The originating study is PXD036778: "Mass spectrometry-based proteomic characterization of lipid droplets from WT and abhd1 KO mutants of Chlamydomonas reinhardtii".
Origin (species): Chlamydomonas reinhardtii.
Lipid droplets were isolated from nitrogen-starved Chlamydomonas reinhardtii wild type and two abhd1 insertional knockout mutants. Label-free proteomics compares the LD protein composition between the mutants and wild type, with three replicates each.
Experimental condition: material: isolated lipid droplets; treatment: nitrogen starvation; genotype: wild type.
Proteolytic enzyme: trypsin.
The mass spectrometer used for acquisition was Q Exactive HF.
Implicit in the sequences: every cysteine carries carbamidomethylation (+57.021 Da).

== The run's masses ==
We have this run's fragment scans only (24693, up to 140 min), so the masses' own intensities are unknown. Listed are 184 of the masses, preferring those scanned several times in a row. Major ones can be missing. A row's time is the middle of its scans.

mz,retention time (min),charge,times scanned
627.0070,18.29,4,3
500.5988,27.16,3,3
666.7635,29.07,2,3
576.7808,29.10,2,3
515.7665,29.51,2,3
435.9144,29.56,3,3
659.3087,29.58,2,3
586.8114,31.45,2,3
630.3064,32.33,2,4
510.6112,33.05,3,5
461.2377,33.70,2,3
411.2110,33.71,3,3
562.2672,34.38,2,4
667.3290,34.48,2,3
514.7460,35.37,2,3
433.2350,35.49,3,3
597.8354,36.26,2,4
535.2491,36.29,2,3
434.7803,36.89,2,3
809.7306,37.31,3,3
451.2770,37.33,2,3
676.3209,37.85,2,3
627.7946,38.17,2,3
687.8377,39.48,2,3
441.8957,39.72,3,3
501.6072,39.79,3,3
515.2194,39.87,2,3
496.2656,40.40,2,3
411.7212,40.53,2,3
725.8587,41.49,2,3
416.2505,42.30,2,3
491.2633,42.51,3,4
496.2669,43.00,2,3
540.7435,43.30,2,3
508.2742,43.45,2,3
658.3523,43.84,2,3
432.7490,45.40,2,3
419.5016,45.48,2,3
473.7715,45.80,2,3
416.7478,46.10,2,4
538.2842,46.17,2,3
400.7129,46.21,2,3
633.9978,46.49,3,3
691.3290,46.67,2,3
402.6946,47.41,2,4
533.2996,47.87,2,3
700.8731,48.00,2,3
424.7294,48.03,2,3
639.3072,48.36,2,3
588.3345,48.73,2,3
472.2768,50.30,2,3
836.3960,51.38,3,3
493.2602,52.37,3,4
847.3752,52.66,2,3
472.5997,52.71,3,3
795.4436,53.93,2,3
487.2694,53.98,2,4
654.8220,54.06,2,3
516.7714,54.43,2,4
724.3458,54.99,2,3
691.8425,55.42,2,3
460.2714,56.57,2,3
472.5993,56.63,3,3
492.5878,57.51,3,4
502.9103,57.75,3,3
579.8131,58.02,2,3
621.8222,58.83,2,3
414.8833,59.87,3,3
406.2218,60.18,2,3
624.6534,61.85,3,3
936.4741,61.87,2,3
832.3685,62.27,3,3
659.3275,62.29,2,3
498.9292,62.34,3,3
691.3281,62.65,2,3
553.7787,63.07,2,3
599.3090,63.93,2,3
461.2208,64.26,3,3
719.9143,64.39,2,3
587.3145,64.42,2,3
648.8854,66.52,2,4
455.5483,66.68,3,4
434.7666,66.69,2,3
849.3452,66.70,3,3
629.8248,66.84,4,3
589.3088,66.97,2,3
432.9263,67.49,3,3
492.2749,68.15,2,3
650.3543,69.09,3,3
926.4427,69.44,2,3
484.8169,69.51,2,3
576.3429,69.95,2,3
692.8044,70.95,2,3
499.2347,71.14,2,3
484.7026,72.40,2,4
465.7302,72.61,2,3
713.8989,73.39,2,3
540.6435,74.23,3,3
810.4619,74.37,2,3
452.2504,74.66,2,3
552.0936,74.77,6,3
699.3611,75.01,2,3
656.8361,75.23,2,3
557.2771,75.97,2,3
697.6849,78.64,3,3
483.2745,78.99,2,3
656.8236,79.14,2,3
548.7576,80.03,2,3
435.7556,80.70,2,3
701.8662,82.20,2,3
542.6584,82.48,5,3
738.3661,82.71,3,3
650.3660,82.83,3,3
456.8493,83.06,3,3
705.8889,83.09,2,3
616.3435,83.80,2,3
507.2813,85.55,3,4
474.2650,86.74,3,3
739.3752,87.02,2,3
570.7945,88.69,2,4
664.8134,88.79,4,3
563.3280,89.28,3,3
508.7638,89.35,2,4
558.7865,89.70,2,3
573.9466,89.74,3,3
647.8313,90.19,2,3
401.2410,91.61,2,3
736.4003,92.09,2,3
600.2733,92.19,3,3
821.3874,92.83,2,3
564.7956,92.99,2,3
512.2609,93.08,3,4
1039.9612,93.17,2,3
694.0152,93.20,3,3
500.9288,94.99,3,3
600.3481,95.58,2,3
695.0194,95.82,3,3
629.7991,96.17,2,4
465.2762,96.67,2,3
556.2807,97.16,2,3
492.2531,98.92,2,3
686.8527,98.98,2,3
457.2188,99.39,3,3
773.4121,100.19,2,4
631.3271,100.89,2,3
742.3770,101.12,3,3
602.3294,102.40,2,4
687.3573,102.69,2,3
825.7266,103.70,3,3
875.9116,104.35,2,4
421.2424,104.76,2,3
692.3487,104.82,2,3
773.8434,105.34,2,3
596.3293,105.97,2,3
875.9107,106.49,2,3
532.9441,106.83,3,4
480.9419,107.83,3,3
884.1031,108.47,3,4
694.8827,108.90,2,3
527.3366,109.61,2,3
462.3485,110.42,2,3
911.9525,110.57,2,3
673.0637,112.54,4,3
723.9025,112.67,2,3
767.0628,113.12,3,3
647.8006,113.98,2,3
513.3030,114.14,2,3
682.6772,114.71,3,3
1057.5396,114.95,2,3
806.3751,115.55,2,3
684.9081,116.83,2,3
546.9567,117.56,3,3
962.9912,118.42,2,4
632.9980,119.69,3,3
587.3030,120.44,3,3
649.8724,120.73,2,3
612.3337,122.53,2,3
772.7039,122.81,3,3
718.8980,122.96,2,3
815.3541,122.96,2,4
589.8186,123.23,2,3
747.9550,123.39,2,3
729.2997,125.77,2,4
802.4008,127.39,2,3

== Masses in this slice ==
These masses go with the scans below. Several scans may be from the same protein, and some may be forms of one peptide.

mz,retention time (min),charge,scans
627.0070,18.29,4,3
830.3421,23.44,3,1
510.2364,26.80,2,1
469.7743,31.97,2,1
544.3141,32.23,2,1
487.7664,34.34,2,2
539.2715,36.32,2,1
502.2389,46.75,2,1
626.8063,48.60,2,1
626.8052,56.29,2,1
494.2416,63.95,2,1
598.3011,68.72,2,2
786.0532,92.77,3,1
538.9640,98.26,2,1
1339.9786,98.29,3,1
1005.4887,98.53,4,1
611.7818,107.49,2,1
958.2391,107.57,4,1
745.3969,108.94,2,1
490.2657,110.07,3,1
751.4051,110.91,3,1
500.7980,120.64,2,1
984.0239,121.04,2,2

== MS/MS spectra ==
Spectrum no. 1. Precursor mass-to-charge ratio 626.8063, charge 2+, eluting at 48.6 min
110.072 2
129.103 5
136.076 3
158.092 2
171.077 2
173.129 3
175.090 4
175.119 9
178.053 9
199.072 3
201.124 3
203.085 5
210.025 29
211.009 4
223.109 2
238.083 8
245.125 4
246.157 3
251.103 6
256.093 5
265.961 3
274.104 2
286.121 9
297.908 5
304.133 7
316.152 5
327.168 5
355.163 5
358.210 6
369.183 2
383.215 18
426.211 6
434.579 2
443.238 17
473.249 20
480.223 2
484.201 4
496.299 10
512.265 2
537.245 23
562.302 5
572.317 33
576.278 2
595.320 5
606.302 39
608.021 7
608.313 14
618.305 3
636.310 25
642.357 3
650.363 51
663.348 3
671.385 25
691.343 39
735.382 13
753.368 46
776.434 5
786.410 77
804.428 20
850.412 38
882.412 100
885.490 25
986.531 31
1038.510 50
Potential peptides:
- MATVDVVGSAM[+15.9949]R (confident, 99%)
Source protein: SAM domain-containing protein (CHLRE_10g419950v5, A0A2K3D937)
Peak assignments: 175.12 -> y1 +R | 480.22 -> y4 +SAM[+15.9949] | 537.25 -> y5 +G | 636.31 -> y6 +V | 735.38 -> y7 +V | 850.41 -> y8 +D | 203.09 -> b2 +MA | 304.13 -> b3 +T | 158.09 -> y1-17 | 473.25 -> y5-64 | 572.32 -> y6-64 | 618.31 -> y6-18 | 671.39 -> y7-64 | 786.41 -> y8-64 | 986.53 -> y10-64 | 286.12 -> b3-18 | 175.09 -> a2

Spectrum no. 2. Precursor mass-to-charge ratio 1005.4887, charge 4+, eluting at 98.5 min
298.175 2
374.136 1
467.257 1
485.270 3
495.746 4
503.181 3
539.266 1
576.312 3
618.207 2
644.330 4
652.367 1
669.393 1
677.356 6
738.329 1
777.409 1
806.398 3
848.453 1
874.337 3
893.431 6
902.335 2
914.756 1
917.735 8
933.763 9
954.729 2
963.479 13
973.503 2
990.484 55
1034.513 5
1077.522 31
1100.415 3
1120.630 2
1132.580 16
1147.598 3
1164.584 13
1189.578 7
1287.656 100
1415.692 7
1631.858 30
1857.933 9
Potential peptides:
- SLVNALAPKPEPVEGEPEPM[+15.9949]EEDGAGAPLSPSETSATAAR picked at isotope +1 (fairly confident, 85%)
Source protein: SAM domain-containing protein (CHLRE_10g419950v5, A0A2K3D937)
Peak assignments: 576.31 -> y6 | 677.36 -> y7 +T | 806.40 -> y8 +E | 893.43 -> y9 +S | 990.48 -> y10 +P | 495.75 -> y10(2+) | 1077.52 -> y11 +S | 539.27 -> y11(2+) | 1287.66 -> y13 +PL | 644.33 -> y13(2+) | 1415.69 -> y15 +GA | 485.27 -> b5 | 669.39 -> b7 +LA | 1120.63 -> b11 | 1631.86 -> b16 | 1857.93 -> b18 +PE | 467.26 -> b5-18 | 652.37 -> b7-17 | 298.18 -> int PLS | 374.14 -> int EPM[+15.9949] | 503.18 -> int EPM[+15.9949]E | 618.21 -> int PM[+15.9949]EED

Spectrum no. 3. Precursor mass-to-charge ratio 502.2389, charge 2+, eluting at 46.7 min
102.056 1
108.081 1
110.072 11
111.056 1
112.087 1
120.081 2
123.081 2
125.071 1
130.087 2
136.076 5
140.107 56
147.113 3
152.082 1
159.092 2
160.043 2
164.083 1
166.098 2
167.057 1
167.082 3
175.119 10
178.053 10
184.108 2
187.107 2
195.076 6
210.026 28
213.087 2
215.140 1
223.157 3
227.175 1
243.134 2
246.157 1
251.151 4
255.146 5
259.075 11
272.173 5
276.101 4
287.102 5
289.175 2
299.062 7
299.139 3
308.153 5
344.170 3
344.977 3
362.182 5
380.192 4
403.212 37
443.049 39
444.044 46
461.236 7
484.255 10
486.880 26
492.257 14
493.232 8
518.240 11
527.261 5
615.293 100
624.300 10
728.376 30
Potential peptides:
- QM[+15.9949]IPDMPR (confident, 99%)
Source protein: SAM domain-containing protein (CHLRE_10g419950v5, A0A2K3D937)
Peak assignments: 175.12 -> y1 +R | 272.17 -> y2 +P | 403.21 -> y3 +M | 518.24 -> y4 +D | 615.29 -> y5 +P | 308.15 -> y5(2+) | 728.38 -> y6 +I | 276.10 -> b2 +QM[+15.9949] | 255.15 -> y2-17 | 259.08 -> b2-17 | 493.23 -> precursor-18(2+) | 112.09 -> imm. R-17

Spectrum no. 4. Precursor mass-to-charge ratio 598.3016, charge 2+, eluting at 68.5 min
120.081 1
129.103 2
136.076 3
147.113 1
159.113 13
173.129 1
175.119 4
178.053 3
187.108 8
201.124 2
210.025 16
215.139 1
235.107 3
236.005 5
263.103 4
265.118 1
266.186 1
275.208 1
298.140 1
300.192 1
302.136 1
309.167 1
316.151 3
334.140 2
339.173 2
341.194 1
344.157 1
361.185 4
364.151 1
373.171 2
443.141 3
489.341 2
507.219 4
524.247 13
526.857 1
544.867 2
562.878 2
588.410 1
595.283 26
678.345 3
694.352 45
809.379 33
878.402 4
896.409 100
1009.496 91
Potential peptides:
- SVLSDVAYGER (confident, 99%)
Source protein: SAM domain-containing protein (CHLRE_10g419950v5, A0A2K3D937)
Peak assignments: 175.12 -> y1 +R | 361.19 -> y3 +GE | 524.25 -> y4 +Y | 595.28 -> y5 +A | 694.35 -> y6 +V | 809.38 -> y7 +D | 896.41 -> y8 +S | 1009.50 -> y9 +L | 187.11 -> b2 +SV | 300.19 -> b3 +L | 344.16 -> y3-17 | 507.22 -> y4-17 | 878.40 -> y8-18 | 159.11 -> a2 | 173.13 -> int LS-28 | 201.12 -> int LS | 235.11 -> int AY | 298.14 -> int LSD-18 | 302.14 -> int SDV | 316.15 -> int LSD | 373.17 -> int SDVA | 136.08 -> imm. Y

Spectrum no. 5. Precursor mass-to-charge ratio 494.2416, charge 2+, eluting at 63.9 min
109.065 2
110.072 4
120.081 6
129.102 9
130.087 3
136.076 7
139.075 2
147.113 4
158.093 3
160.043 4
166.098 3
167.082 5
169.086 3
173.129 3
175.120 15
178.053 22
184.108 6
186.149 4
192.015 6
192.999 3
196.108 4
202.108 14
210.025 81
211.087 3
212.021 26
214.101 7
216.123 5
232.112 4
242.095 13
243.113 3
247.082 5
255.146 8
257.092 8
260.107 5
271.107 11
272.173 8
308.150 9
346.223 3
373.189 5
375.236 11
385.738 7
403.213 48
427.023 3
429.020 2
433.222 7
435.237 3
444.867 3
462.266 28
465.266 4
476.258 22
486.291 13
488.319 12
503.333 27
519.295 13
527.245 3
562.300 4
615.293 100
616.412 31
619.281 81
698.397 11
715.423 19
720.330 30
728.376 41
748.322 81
Compared with scan 3, the neutral mass is about 15.99 Da lighter. The peaks in common include that scan's y1, y2, y3, y5, y5(2+) and y6. Shifted by that mass: scan 3's b2 to 260.11.
Potential peptides:
- QMIPDMPR (confident, 98%)
Source protein: SAM domain-containing protein (CHLRE_10g419950v5, A0A2K3D937)
Peak assignments: 175.12 -> y1 +R | 272.17 -> y2 +P | 403.21 -> y3 +M | 615.29 -> y5 +PD | 308.15 -> y5(2+) | 728.38 -> y6 +I | 260.11 -> b2 +QM | 373.19 -> b3 +I | 158.09 -> y1-17 | 255.15 -> y2-17 | 242.10 -> b2-18 | 232.11 -> a2

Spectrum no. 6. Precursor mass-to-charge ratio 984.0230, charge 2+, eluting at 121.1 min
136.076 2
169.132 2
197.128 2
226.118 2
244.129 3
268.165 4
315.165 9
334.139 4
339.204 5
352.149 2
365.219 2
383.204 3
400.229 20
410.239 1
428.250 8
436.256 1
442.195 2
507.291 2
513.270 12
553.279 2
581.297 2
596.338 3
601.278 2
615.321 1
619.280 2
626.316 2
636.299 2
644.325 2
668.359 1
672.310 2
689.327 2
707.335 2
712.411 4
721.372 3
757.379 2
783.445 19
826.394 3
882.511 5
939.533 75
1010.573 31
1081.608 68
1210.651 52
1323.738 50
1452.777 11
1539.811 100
Potential peptides:
- ATAAISELEAAGVAQALPGAR (fairly confident, 90%)
Source protein: SAM domain-containing protein (CHLRE_10g419950v5, A0A2K3D937)
Peak assignments: 400.23 -> y4 | 712.41 -> y7 +QAL | 783.45 -> y8 +A | 882.51 -> y9 +V | 939.53 -> y10 +G | 1010.57 -> y11 +A | 1081.61 -> y12 +A | 1210.65 -> y13 +E | 1323.74 -> y14 +L | 1452.78 -> y15 +E | 1539.81 -> y16 +S | 244.13 -> b3 +ATA | 315.17 -> b4 +A | 428.25 -> b5 +I | 644.33 -> b7 +SE | 383.20 -> y4-17 | 226.12 -> b3-18 | 410.24 -> b5-18 | 626.32 -> b7-18 | 268.17 -> int LPG | 339.20 -> int ALPG

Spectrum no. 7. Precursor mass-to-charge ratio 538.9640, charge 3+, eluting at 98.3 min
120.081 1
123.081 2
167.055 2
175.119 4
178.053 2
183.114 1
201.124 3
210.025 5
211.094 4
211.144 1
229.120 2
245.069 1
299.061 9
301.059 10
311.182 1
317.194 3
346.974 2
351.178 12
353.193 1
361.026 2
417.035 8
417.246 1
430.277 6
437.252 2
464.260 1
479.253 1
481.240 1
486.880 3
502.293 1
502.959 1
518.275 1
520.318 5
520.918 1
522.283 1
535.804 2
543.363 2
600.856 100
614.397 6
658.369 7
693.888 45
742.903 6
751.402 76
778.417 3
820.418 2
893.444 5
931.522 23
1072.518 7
Potential peptides:
- IDADLRSTEALLAAR (confident, 99%)
Source protein: SAM domain-containing protein (CHLRE_10g419950v5, A0A2K3D937)
Peak assignments: 175.12 -> y1 +R | 317.19 -> y3 +AA | 430.28 -> y4 +L | 543.36 -> y5 +L | 614.40 -> y6 +A | 931.52 -> y9 +STE | 600.86 -> y11(2+) +LR | 658.37 -> y12(2+) +D | 693.89 -> y13(2+) +A | 751.40 -> y14(2+) +D | 229.12 -> b2 +ID | 1072.52 -> b10 | 535.80 -> y10-17(2+) | 201.12 -> a2

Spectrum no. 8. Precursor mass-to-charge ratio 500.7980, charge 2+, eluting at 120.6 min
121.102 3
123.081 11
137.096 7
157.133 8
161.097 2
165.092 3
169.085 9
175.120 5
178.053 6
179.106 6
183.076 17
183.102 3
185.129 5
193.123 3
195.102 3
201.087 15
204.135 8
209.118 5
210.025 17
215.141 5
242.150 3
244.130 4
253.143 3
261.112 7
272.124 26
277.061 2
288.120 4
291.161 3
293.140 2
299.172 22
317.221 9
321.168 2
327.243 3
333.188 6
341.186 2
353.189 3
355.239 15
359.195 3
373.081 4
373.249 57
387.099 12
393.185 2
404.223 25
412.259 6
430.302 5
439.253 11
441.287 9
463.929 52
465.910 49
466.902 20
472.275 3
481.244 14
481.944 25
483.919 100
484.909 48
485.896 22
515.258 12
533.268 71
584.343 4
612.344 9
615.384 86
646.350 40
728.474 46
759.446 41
Potential peptides:
- IQLLEAASR (fairly confident, 90%)
Source protein: SAM domain-containing protein (CHLRE_10g419950v5, A0A2K3D937)
Peak assignments: 175.12 -> y1 +R | 333.19 -> y3 +AS | 404.22 -> y4 +A | 533.27 -> y5 +E | 646.35 -> y6 +L | 759.45 -> y7 +L | 242.15 -> b2 +IQ | 355.24 -> b3 +L | 515.26 -> y5-18 | 327.24 -> a3 | 272.12 -> int EAA

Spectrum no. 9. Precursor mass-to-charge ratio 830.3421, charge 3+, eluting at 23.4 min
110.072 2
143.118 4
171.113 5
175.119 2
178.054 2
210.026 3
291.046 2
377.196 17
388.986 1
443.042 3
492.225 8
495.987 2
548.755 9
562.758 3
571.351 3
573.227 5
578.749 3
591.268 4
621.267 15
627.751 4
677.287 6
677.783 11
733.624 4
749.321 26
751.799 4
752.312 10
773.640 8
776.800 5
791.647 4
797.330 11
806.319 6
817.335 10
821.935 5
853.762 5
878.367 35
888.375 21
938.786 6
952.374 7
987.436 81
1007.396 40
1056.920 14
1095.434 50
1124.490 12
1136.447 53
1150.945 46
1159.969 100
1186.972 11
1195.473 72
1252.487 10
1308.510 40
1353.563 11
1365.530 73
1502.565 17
Potential peptides:
- VAESAEREDHGGDEEEQEDMAR (confident, 99%)
Source protein: SAM domain-containing protein (CHLRE_10g419950v5, A0A2K3D937)
Peak assignments: 175.12 -> y1 +R | 377.20 -> y3 +MA | 492.23 -> y4 +D | 621.27 -> y5 +E | 749.32 -> y6 +Q | 878.37 -> y7 +E | 1007.40 -> y8 +E | 1136.45 -> y9 +E | 1308.51 -> y11 +GD | 1365.53 -> y12 +G | 1502.57 -> y13 +H | 751.80 -> y13(2+) | 1095.43 -> y19(2+) | 1159.97 -> y20(2+) +E | 773.64 -> y20(3+) | 1195.47 -> y21(2+) +A | 171.11 -> b2 +VA | 987.44 -> b9 | 1124.49 -> b10 +H | 562.76 -> b10(2+) | 591.27 -> b11(2+) +G | 1353.56 -> b13 +GD | 677.29 -> b13(2+) | 806.32 -> b15(2+) +EE | 1056.92 -> b19(2+) | 1150.95 -> y20-18(2+) | 1186.97 -> y21-17(2+) | 797.33 -> b15-18(2+) | 143.12 -> a2 | 110.07 -> imm. H

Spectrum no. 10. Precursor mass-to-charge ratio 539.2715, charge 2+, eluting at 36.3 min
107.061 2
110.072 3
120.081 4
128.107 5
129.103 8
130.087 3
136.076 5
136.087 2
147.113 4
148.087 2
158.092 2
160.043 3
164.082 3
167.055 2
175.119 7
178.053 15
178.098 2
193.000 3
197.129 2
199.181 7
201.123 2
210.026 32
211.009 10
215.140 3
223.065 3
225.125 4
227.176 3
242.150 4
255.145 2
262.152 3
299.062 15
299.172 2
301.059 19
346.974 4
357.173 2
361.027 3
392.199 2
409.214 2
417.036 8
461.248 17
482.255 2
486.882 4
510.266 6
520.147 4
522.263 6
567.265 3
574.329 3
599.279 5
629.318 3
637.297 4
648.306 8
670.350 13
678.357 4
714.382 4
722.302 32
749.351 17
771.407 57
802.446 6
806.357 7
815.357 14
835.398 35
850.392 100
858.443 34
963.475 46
Potential peptides:
- LQTPDM[+15.9949]LSR picked at isotope +1 (leaning, 70%)
Source protein: Uncharacterized protein (CHLRE_10g426600v5, A8IC26), if the peptide is right
Peak assignments: 175.12 -> y1 +R | 262.15 -> y2 +S | 522.26 -> y4 +M[+15.9949]L | 637.30 -> y5 +D | 835.40 -> y7 +TP | 242.15 -> b2 +LQ | 158.09 -> y1-17 | 670.35 -> y6-64 | 225.13 -> b2-17

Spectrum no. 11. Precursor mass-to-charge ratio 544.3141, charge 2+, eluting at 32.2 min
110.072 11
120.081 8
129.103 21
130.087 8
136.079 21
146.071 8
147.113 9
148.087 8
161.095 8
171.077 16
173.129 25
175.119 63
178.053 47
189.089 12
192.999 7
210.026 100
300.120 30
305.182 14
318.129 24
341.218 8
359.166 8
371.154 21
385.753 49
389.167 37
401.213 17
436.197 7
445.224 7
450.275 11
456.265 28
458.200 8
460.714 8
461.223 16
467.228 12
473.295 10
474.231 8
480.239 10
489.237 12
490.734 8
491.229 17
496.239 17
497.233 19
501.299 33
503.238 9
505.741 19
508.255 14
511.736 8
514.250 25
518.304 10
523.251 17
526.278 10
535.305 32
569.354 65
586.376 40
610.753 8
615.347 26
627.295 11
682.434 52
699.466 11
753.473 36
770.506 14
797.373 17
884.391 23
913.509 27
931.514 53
Potential peptides:
- STEALLAARR (confident, 99%)
Source protein: SAM domain-containing protein (CHLRE_10g419950v5, A0A2K3D937)
Peak assignments: 175.12 -> y1 +R | 473.30 -> y4 +AAR | 586.38 -> y5 +L | 699.47 -> y6 +L | 770.51 -> y7 +A | 385.75 -> y7(2+) | 450.28 -> y8(2+) +E | 189.09 -> b2 +ST | 318.13 -> b3 +E | 389.17 -> b4 +A | 913.51 -> b9 | 456.27 -> y4-17 | 569.35 -> y5-17 | 682.43 -> y6-17 | 753.47 -> y7-17 | 171.08 -> b2-18 | 300.12 -> b3-18 | 371.15 -> b4-18 | 161.10 -> a2 | 535.31 -> precursor-18(2+)

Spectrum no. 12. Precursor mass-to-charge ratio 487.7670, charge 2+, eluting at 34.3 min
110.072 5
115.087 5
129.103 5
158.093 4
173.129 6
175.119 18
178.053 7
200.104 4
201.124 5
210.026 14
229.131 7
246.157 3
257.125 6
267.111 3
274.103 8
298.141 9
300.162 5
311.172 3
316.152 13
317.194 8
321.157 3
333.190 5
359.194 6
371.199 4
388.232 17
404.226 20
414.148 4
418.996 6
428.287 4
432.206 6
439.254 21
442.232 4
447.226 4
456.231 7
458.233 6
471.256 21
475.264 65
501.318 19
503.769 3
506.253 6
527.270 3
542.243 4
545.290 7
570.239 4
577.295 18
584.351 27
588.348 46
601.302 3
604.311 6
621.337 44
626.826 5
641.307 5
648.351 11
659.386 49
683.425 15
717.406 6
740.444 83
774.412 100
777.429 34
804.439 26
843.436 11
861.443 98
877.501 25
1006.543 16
Potential peptides:
- LSDALAASAR (confident, 99%)
Source protein: Uncharacterized protein (CHLRE_03g174300v5, A8IE74)
Peak assignments: 175.12 -> y1 +R | 246.16 -> y2 +A | 333.19 -> y3 +S | 404.23 -> y4 +A | 475.26 -> y5 +A | 588.35 -> y6 +L | 659.39 -> y7 +A | 774.41 -> y8 +D | 861.44 -> y9 +S | 201.12 -> b2 +LS | 316.15 -> b3 +D | 158.09 -> y1-17 | 229.13 -> y2-17 | 458.23 -> y5-17 | 843.44 -> y9-18 | 298.14 -> b3-18 | 173.13 -> a2 | 274.10 -> int SDA
Probably mixed in: AAVM[+15.9949]EHGVM[+15.9949]LAAAR (3+, m/z 486.91): 317.19 -> y3 | 388.23 -> y4 | 501.32 -> y5 | 648.35 -> y6 | 804.44 -> y8

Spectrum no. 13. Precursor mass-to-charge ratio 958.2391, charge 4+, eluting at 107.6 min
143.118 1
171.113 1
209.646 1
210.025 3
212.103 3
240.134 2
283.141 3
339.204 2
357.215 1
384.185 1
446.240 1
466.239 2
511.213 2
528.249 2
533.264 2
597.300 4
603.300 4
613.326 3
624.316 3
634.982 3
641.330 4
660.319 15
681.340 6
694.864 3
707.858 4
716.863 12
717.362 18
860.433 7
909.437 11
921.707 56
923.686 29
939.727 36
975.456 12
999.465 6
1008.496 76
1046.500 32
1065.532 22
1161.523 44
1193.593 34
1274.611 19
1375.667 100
Potential peptides:
- AVPNATATTISHAQPAAVLPTGTGNITLDADTVGHYQR (fairly confident, 90%)
Source protein: SAM domain-containing protein (CHLRE_10g419950v5, A0A2K3D937)
Peak assignments: 466.24 -> y3 +YQR | 603.30 -> y4 +H | 660.32 -> y5 +G | 860.43 -> y7 +TV | 975.46 -> y8 +D | 1046.50 -> y9 +A | 1161.52 -> y10 +D | 1274.61 -> y11 +L | 1375.67 -> y12 +T | 909.44 -> y17(2+) | 1008.50 -> y19(2+) +PT | 171.11 -> b2 +AV | 143.12 -> a2 | 212.10 -> int PN | 240.13 -> int PAA | 283.14 -> int PNA | 339.20 -> int PAAV | 384.19 -> int PNAT

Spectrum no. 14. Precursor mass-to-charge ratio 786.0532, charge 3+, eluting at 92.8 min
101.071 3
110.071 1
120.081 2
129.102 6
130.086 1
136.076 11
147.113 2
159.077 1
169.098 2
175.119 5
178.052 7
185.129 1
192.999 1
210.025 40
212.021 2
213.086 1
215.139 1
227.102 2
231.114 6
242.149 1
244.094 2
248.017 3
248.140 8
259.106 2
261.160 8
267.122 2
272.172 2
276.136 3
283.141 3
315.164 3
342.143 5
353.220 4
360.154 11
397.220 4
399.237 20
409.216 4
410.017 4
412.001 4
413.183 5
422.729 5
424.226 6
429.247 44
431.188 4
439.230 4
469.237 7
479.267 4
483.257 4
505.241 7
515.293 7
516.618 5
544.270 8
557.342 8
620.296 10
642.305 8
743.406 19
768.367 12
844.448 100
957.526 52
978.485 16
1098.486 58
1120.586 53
Potential peptides:
- QFTALQEETGMYITGEKPANK (fairly confident, 90%)
Source protein: ADP,ATP carrier protein (CHLRE_08g358526v5, A8JID6)
Peak assignments: 147.11 -> y1 +K | 261.16 -> y2 +N | 429.25 -> y4 +PA | 557.34 -> y5 +K | 743.41 -> y7 +GE | 844.45 -> y8 +T | 422.73 -> y8(2+) | 957.53 -> y9 +I | 479.27 -> y9(2+) | 1120.59 -> y10 +Y | 276.14 -> b2 +QF | 129.10 -> y1-18 | 130.09 -> y1-17 | 315.16 -> y3-17 | 259.11 -> b2-17 | 360.15 -> b3-17 | 431.19 -> b4-17 | 544.27 -> b5-17 | 101.07 -> a1 | 248.14 -> a2 | 159.08 -> int TG | 169.10 -> int PA | 185.13 -> int AL | 215.14 -> int IT | 242.15 -> int LQ | 283.14 -> int PAN | 120.08 -> imm. F | 136.08 -> imm. Y

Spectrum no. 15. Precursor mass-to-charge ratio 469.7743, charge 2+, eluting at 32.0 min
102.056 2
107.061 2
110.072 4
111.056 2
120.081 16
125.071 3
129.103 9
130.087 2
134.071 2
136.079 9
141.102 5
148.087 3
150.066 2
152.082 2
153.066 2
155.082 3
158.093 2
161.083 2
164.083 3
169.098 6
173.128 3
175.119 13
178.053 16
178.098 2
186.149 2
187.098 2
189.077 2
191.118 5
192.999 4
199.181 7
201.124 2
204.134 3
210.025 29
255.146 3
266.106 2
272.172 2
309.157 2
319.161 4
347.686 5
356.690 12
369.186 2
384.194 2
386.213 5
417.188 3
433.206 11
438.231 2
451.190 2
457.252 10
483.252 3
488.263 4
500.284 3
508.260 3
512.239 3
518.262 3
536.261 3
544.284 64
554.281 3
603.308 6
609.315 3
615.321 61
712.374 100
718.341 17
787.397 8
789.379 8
Potential peptides:
- LLPASAGGPR (confident, 99%)
Source protein: Uncharacterized protein (CHLRE_10g426600v5, A8IC26)
Peak assignments: 175.12 -> y1 +R | 272.17 -> y2 +P | 386.21 -> y4 +GG | 457.25 -> y5 +A | 544.28 -> y6 +S | 615.32 -> y7 +A | 712.37 -> y8 +P | 356.69 -> y8(2+) | 158.09 -> y1-17 | 255.15 -> y2-17 | 369.19 -> y4-17 | 347.69 -> y8-18(2+) | 199.18 -> a2 | 141.10 -> int PA-28 | 155.08 -> int GP | 169.10 -> int PA

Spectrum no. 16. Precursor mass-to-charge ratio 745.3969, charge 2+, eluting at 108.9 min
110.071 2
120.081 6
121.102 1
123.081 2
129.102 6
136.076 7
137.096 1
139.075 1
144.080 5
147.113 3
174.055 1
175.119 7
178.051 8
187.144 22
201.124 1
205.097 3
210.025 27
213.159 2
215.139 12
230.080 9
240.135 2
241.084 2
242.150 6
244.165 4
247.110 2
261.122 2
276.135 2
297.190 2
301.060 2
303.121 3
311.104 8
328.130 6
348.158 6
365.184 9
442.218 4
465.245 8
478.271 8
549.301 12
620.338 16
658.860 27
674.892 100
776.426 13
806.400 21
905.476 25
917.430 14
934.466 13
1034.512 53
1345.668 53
Potential peptides:
- TIIQEEGVAALW[+31.9898]K (fairly confident, 90%)
Source protein: Uncharacterized protein (CHLRE_06g260200v5, A8HXK7)
Peak assignments: 147.11 -> y1 +K | 365.18 -> y2 +W[+31.9898] | 478.27 -> y3 +L | 549.30 -> y4 +A | 620.34 -> y5 +A | 776.43 -> y7 +GV | 905.48 -> y8 +E | 1034.51 -> y9 +E | 215.14 -> b2 +TI | 129.10 -> y1-18 | 348.16 -> y2-17 | 187.14 -> a2 | 242.15 -> int VAA

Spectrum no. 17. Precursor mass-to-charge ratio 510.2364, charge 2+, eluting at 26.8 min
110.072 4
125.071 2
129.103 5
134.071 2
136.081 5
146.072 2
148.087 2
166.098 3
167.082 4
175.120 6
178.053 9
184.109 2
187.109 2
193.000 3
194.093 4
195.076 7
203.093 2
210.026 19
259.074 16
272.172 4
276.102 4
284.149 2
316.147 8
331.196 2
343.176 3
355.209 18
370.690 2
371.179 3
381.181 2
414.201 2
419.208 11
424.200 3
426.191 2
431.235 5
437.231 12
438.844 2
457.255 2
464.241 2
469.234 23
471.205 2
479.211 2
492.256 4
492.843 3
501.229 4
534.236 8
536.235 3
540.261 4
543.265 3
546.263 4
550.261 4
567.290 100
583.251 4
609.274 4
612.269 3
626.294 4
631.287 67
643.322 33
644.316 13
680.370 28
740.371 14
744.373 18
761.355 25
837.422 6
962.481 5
Compared with scan 3, this peptide measures about 16.00 Da heavier. The peaks in common include that scan's b2, y1 and y2. Moved by the same mass, divided by the ion's charge: that scan's y3 to 419.21, y4 to 534.24, y5 to 631.29, y5(2+) to 316.15, y6 to 744.37.
Potential peptides:
- QM[+15.9949]IPDM[+15.9949]PR (confident, 99%)
Source protein: SAM domain-containing protein (CHLRE_10g419950v5, A0A2K3D937)
Peak assignments: 175.12 -> y1 +R | 272.17 -> y2 +P | 419.21 -> y3 +M[+15.9949] | 534.24 -> y4 +D | 631.29 -> y5 +P | 316.15 -> y5(2+) | 744.37 -> y6 +I | 276.10 -> b2 +QM[+15.9949] | 355.21 -> y3-64 | 567.29 -> y5-64 | 284.15 -> y5-64(2+) | 680.37 -> y6-64 | 259.07 -> b2-17 | 371.18 -> b3-18 | 583.25 -> b5-18 | 501.23 -> precursor-18(2+)

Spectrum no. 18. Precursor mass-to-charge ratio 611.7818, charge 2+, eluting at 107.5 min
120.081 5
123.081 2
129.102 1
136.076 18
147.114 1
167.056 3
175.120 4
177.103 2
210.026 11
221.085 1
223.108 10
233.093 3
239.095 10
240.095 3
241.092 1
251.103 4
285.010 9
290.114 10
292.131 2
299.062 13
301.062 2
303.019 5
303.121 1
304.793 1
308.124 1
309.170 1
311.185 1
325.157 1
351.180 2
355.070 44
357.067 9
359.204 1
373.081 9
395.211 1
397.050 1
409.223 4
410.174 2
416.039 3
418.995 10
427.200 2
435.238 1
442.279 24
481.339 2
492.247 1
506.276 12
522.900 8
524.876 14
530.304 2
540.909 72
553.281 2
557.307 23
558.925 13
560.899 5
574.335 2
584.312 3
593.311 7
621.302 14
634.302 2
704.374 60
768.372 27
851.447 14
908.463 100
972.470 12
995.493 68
Potential peptides:
- YSGFFDALM[+15.9949]R (confident, 99%)
Source protein: Uncharacterized protein (CHLRE_06g260200v5, A8HXK7)
Peak assignments: 175.12 -> y1 +R | 435.24 -> y3 +LM[+15.9949] | 506.28 -> y4 +A | 621.30 -> y5 +D | 768.37 -> y6 +F | 972.47 -> y8 +GF | 251.10 -> b2 +YS | 308.12 -> b3 +G | 442.28 -> y4-64 | 557.31 -> y5-64 | 704.37 -> y6-64 | 851.45 -> y7-64 | 908.46 -> y8-64 | 995.49 -> y9-64 | 233.09 -> b2-18 | 290.11 -> b3-18 | 223.11 -> a2 | 120.08 -> imm. F | 136.08 -> imm. Y

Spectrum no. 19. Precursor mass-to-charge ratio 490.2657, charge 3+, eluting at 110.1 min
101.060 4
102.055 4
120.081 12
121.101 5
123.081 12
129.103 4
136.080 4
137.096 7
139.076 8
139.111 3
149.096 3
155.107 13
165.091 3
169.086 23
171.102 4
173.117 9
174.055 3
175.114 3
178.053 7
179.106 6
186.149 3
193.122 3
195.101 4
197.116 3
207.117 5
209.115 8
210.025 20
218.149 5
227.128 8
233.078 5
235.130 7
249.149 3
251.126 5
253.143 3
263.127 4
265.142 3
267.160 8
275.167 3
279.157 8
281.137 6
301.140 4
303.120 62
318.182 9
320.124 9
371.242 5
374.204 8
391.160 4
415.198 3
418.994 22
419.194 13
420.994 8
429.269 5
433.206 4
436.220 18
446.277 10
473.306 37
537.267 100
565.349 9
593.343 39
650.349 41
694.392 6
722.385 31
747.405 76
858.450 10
Potential peptides:
- KFLGFEPITW[+31.9898]AK (fairly confident, 90%)
Source protein: ADP,ATP carrier protein (CHLRE_08g358526v5, A8JID6)
Peak assignments: 218.15 -> y2 +AK | 436.22 -> y3 +W[+31.9898] | 537.27 -> y4 +T | 650.35 -> y5 +I | 747.41 -> y6 +P | 374.20 -> y6(2+) | 446.28 -> b4 | 593.34 -> b5 +F | 722.39 -> b6 +E | 129.10 -> y1-18 | 419.19 -> y3-17 | 371.24 -> b3-18 | 565.35 -> a5 | 694.39 -> a6 | 318.18 -> int FLG | 320.12 -> int TW[+31.9898] | 391.16 -> int TW[+31.9898]A | 415.20 -> int ITW[+31.9898]-18 | 433.21 -> int ITW[+31.9898] | 102.06 -> imm. E | 120.08 -> imm. F

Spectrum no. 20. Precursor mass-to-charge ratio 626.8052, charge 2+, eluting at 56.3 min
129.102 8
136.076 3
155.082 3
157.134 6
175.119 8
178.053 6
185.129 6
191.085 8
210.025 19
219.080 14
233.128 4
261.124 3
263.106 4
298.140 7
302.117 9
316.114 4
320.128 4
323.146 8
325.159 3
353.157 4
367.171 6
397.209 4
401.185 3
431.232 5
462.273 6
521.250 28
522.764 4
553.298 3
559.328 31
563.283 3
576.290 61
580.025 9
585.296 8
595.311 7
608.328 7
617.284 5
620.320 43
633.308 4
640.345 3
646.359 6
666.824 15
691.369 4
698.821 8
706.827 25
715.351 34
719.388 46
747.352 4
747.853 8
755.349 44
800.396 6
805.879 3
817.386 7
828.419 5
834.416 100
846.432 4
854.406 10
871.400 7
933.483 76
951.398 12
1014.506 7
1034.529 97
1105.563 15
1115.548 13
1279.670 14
Potential peptides:
- M[+15.9949]ATVDVVGSAMR (confident, 99%)
Source protein: SAM domain-containing protein (CHLRE_10g419950v5, A0A2K3D937)
Peak assignments: 175.12 -> y1 +R | 521.25 -> y5 | 620.32 -> y6 +V | 719.39 -> y7 +V | 834.42 -> y8 +D | 933.48 -> y9 +V | 1034.53 -> y10 +T | 1105.56 -> y11 +A | 219.08 -> b2 +M[+15.9949]A | 320.13 -> b3 +T | 817.39 -> y8-17 | 155.08 -> b2-64 | 302.12 -> b3-18 | 401.19 -> b4-18 | 191.09 -> a2

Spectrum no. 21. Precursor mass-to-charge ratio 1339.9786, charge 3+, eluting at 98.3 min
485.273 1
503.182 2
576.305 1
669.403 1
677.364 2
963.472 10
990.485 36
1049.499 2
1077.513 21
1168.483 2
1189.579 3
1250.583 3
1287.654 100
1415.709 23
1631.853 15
Potential peptides:
- SLVNALAPKPEPVEGEPEPM[+15.9949]EEDGAGAPLSPSETSATAAR (tentative, 60%)
Source protein: SAM domain-containing protein (CHLRE_10g419950v5, A0A2K3D937), if the peptide is right
Peak assignments: 576.31 -> y6 | 677.36 -> y7 +T | 990.49 -> y10 +PSE | 1077.51 -> y11 +S | 1287.65 -> y13 +PL | 1415.71 -> y15 +GA | 485.27 -> b5 | 669.40 -> b7 +LA | 1631.85 -> b16 | 503.18 -> int EPM[+15.9949]E

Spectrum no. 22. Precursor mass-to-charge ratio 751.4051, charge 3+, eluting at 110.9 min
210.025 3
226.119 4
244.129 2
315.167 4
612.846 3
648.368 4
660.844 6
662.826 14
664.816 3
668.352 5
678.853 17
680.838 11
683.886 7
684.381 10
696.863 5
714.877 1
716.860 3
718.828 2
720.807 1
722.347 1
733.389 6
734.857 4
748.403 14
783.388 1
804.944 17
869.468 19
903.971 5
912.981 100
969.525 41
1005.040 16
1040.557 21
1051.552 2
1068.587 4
Compared with scan 6, this peptide measures about 285.16 Da heavier. Recurring here: that scan's b3 and b4. Moved by the same mass: scan 6's y8 to 1068.59 (y10 here).
Potential peptides:
- ATAAISELEAAGVAQALPGARER (confident, 99%)
Source protein: SAM domain-containing protein (CHLRE_10g419950v5, A0A2K3D937)
Peak assignments: 1068.59 -> y10 | 612.85 -> y12(2+) +GV | 648.37 -> y13(2+) +A | 683.89 -> y14(2+) +A | 748.40 -> y15(2+) +E | 804.94 -> y16(2+) +L | 869.47 -> y17(2+) +E | 912.98 -> y18(2+) +S | 969.53 -> y19(2+) +I | 1005.04 -> y20(2+) +A | 1040.56 -> y21(2+) +A | 244.13 -> b3 +ATA | 315.17 -> b4 +A | 668.35 -> y6-17 | 1051.55 -> y10-17 | 903.97 -> y18-18(2+) | 226.12 -> b3-18

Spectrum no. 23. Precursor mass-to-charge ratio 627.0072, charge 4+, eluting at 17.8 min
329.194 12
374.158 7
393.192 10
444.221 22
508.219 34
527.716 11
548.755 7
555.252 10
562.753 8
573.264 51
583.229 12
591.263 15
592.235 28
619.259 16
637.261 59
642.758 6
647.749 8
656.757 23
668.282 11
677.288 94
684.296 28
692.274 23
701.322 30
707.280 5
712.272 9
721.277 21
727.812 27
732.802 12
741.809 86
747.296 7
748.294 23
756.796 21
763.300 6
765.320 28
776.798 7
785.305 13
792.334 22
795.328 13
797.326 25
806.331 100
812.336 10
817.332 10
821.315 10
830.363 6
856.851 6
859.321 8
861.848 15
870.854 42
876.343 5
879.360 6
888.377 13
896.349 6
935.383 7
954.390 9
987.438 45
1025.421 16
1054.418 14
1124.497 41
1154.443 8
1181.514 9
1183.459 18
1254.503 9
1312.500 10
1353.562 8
Compared with scan 9, the neutral mass is about 16.00 Da heavier. The peaks in common include that scan's b9, b10, b10(2+), b11(2+), b13, b13(2+) and b15(2+). Moved by the same mass: scan 9's y3 to 393.19, y4 to 508.22, y5 to 637.26, y6 to 765.32.
Potential peptides:
- VAESAEREDHGGDEEEQEDM[+15.9949]AR (fairly confident, 90%)
Source protein: SAM domain-containing protein (CHLRE_10g419950v5, A0A2K3D937)
Peak assignments: 393.19 -> y3 +M[+15.9949]AR | 508.22 -> y4 +D | 637.26 -> y5 +E | 765.32 -> y6 +Q | 987.44 -> b9 | 1124.50 -> b10 +H | 562.75 -> b10(2+) | 1181.51 -> b11 +G | 591.26 -> b11(2+) | 1353.56 -> b13 +GD | 677.29 -> b13(2+) | 741.81 -> b14(2+) +E | 806.33 -> b15(2+) +E | 870.85 -> b16(2+) +E | 329.19 -> y3-64 | 444.22 -> y4-64 | 573.26 -> y5-64 | 701.32 -> y6-64 | 748.29 -> y6-17 | 374.16 -> y6-18(2+) | 830.36 -> y7-64 | 668.28 -> b13-18(2+) | 732.80 -> b14-18(2+) | 797.33 -> b15-18(2+) | 861.85 -> b16-18(2+)

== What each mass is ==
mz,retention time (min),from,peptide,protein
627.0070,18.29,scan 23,VAESAEREDHGGDEEEQEDM[+15.9949]AR,SAM domain-containing protein (A0A2K3D937)
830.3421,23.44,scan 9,VAESAEREDHGGDEEEQEDMAR,SAM domain-containing protein (A0A2K3D937)
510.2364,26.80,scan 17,QM[+15.9949]IPDM[+15.9949]PR,SAM domain-containing protein (A0A2K3D937)
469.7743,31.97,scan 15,LLPASAGGPR,Uncharacterized protein (A8IC26)
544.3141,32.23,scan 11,STEALLAARR,SAM domain-containing protein (A0A2K3D937)
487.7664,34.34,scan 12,LSDALAASAR,Uncharacterized protein (A8IE74)
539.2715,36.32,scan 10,LQTPDM[+15.9949]LSR picked at isotope +1 (uncertain),"Uncharacterized protein (A8IC26), if the peptide is right"
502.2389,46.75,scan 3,QM[+15.9949]IPDMPR,SAM domain-containing protein (A0A2K3D937)
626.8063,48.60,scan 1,MATVDVVGSAM[+15.9949]R,SAM domain-containing protein (A0A2K3D937)
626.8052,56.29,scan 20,M[+15.9949]ATVDVVGSAMR,SAM domain-containing protein (A0A2K3D937)
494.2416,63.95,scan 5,QMIPDMPR,SAM domain-containing protein (A0A2K3D937)
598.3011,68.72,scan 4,SVLSDVAYGER,SAM domain-containing protein (A0A2K3D937)
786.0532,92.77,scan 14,QFTALQEETGMYITGEKPANK,"ADP,ATP carrier protein (A8JID6)"
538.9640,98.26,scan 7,IDADLRSTEALLAAR,SAM domain-containing protein (A0A2K3D937)
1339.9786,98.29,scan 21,SLVNALAPKPEPVEGEPEPM[+15.9949]EEDGAGAPLSPSETSATAAR (uncertain),"SAM domain-containing protein (A0A2K3D937), if the peptide is right"
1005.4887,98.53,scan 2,SLVNALAPKPEPVEGEPEPM[+15.9949]EEDGAGAPLSPSETSATAAR picked at isotope +1,SAM domain-containing protein (A0A2K3D937)
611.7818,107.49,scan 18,YSGFFDALM[+15.9949]R,Uncharacterized protein (A8HXK7)
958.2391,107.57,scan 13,AVPNATATTISHAQPAAVLPTGTGNITLDADTVGHYQR,SAM domain-containing protein (A0A2K3D937)
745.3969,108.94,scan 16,TIIQEEGVAALW[+31.9898]K,Uncharacterized protein (A8HXK7)
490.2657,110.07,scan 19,KFLGFEPITW[+31.9898]AK,"ADP,ATP carrier protein (A8JID6)"
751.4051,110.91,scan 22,ATAAISELEAAGVAQALPGARER,SAM domain-containing protein (A0A2K3D937)
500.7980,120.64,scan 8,IQLLEAASR,SAM domain-containing protein (A0A2K3D937)
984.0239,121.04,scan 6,ATAAISELEAAGVAQALPGAR,SAM domain-containing protein (A0A2K3D937)

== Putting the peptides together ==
- Scans 1, 2, 3, 4, 5, 6, 7, 8, 9, 11, 13, 17, 20, 22 and 23: 11 peptides of SAM domain-containing protein (CHLRE_10g419950v5, A0A2K3D937). These scans cover residues 67-106, 122-143, 157-217, 382-402, 444-451, 493-503 and 513-528 of its 576 residues. Scan 21 may belong here too.
- Scans 14 and 19: 2 peptides of ADP,ATP carrier protein (CHLRE_08g358526v5, A8JID6). These scans cover residues 79-90 and 552-572 of its 577 residues.
- Scans 16 and 18: 2 peptides of Uncharacterized protein (CHLRE_06g260200v5, A8HXK7). These scans cover residues 58-70 and 249-258 of its 311 residues.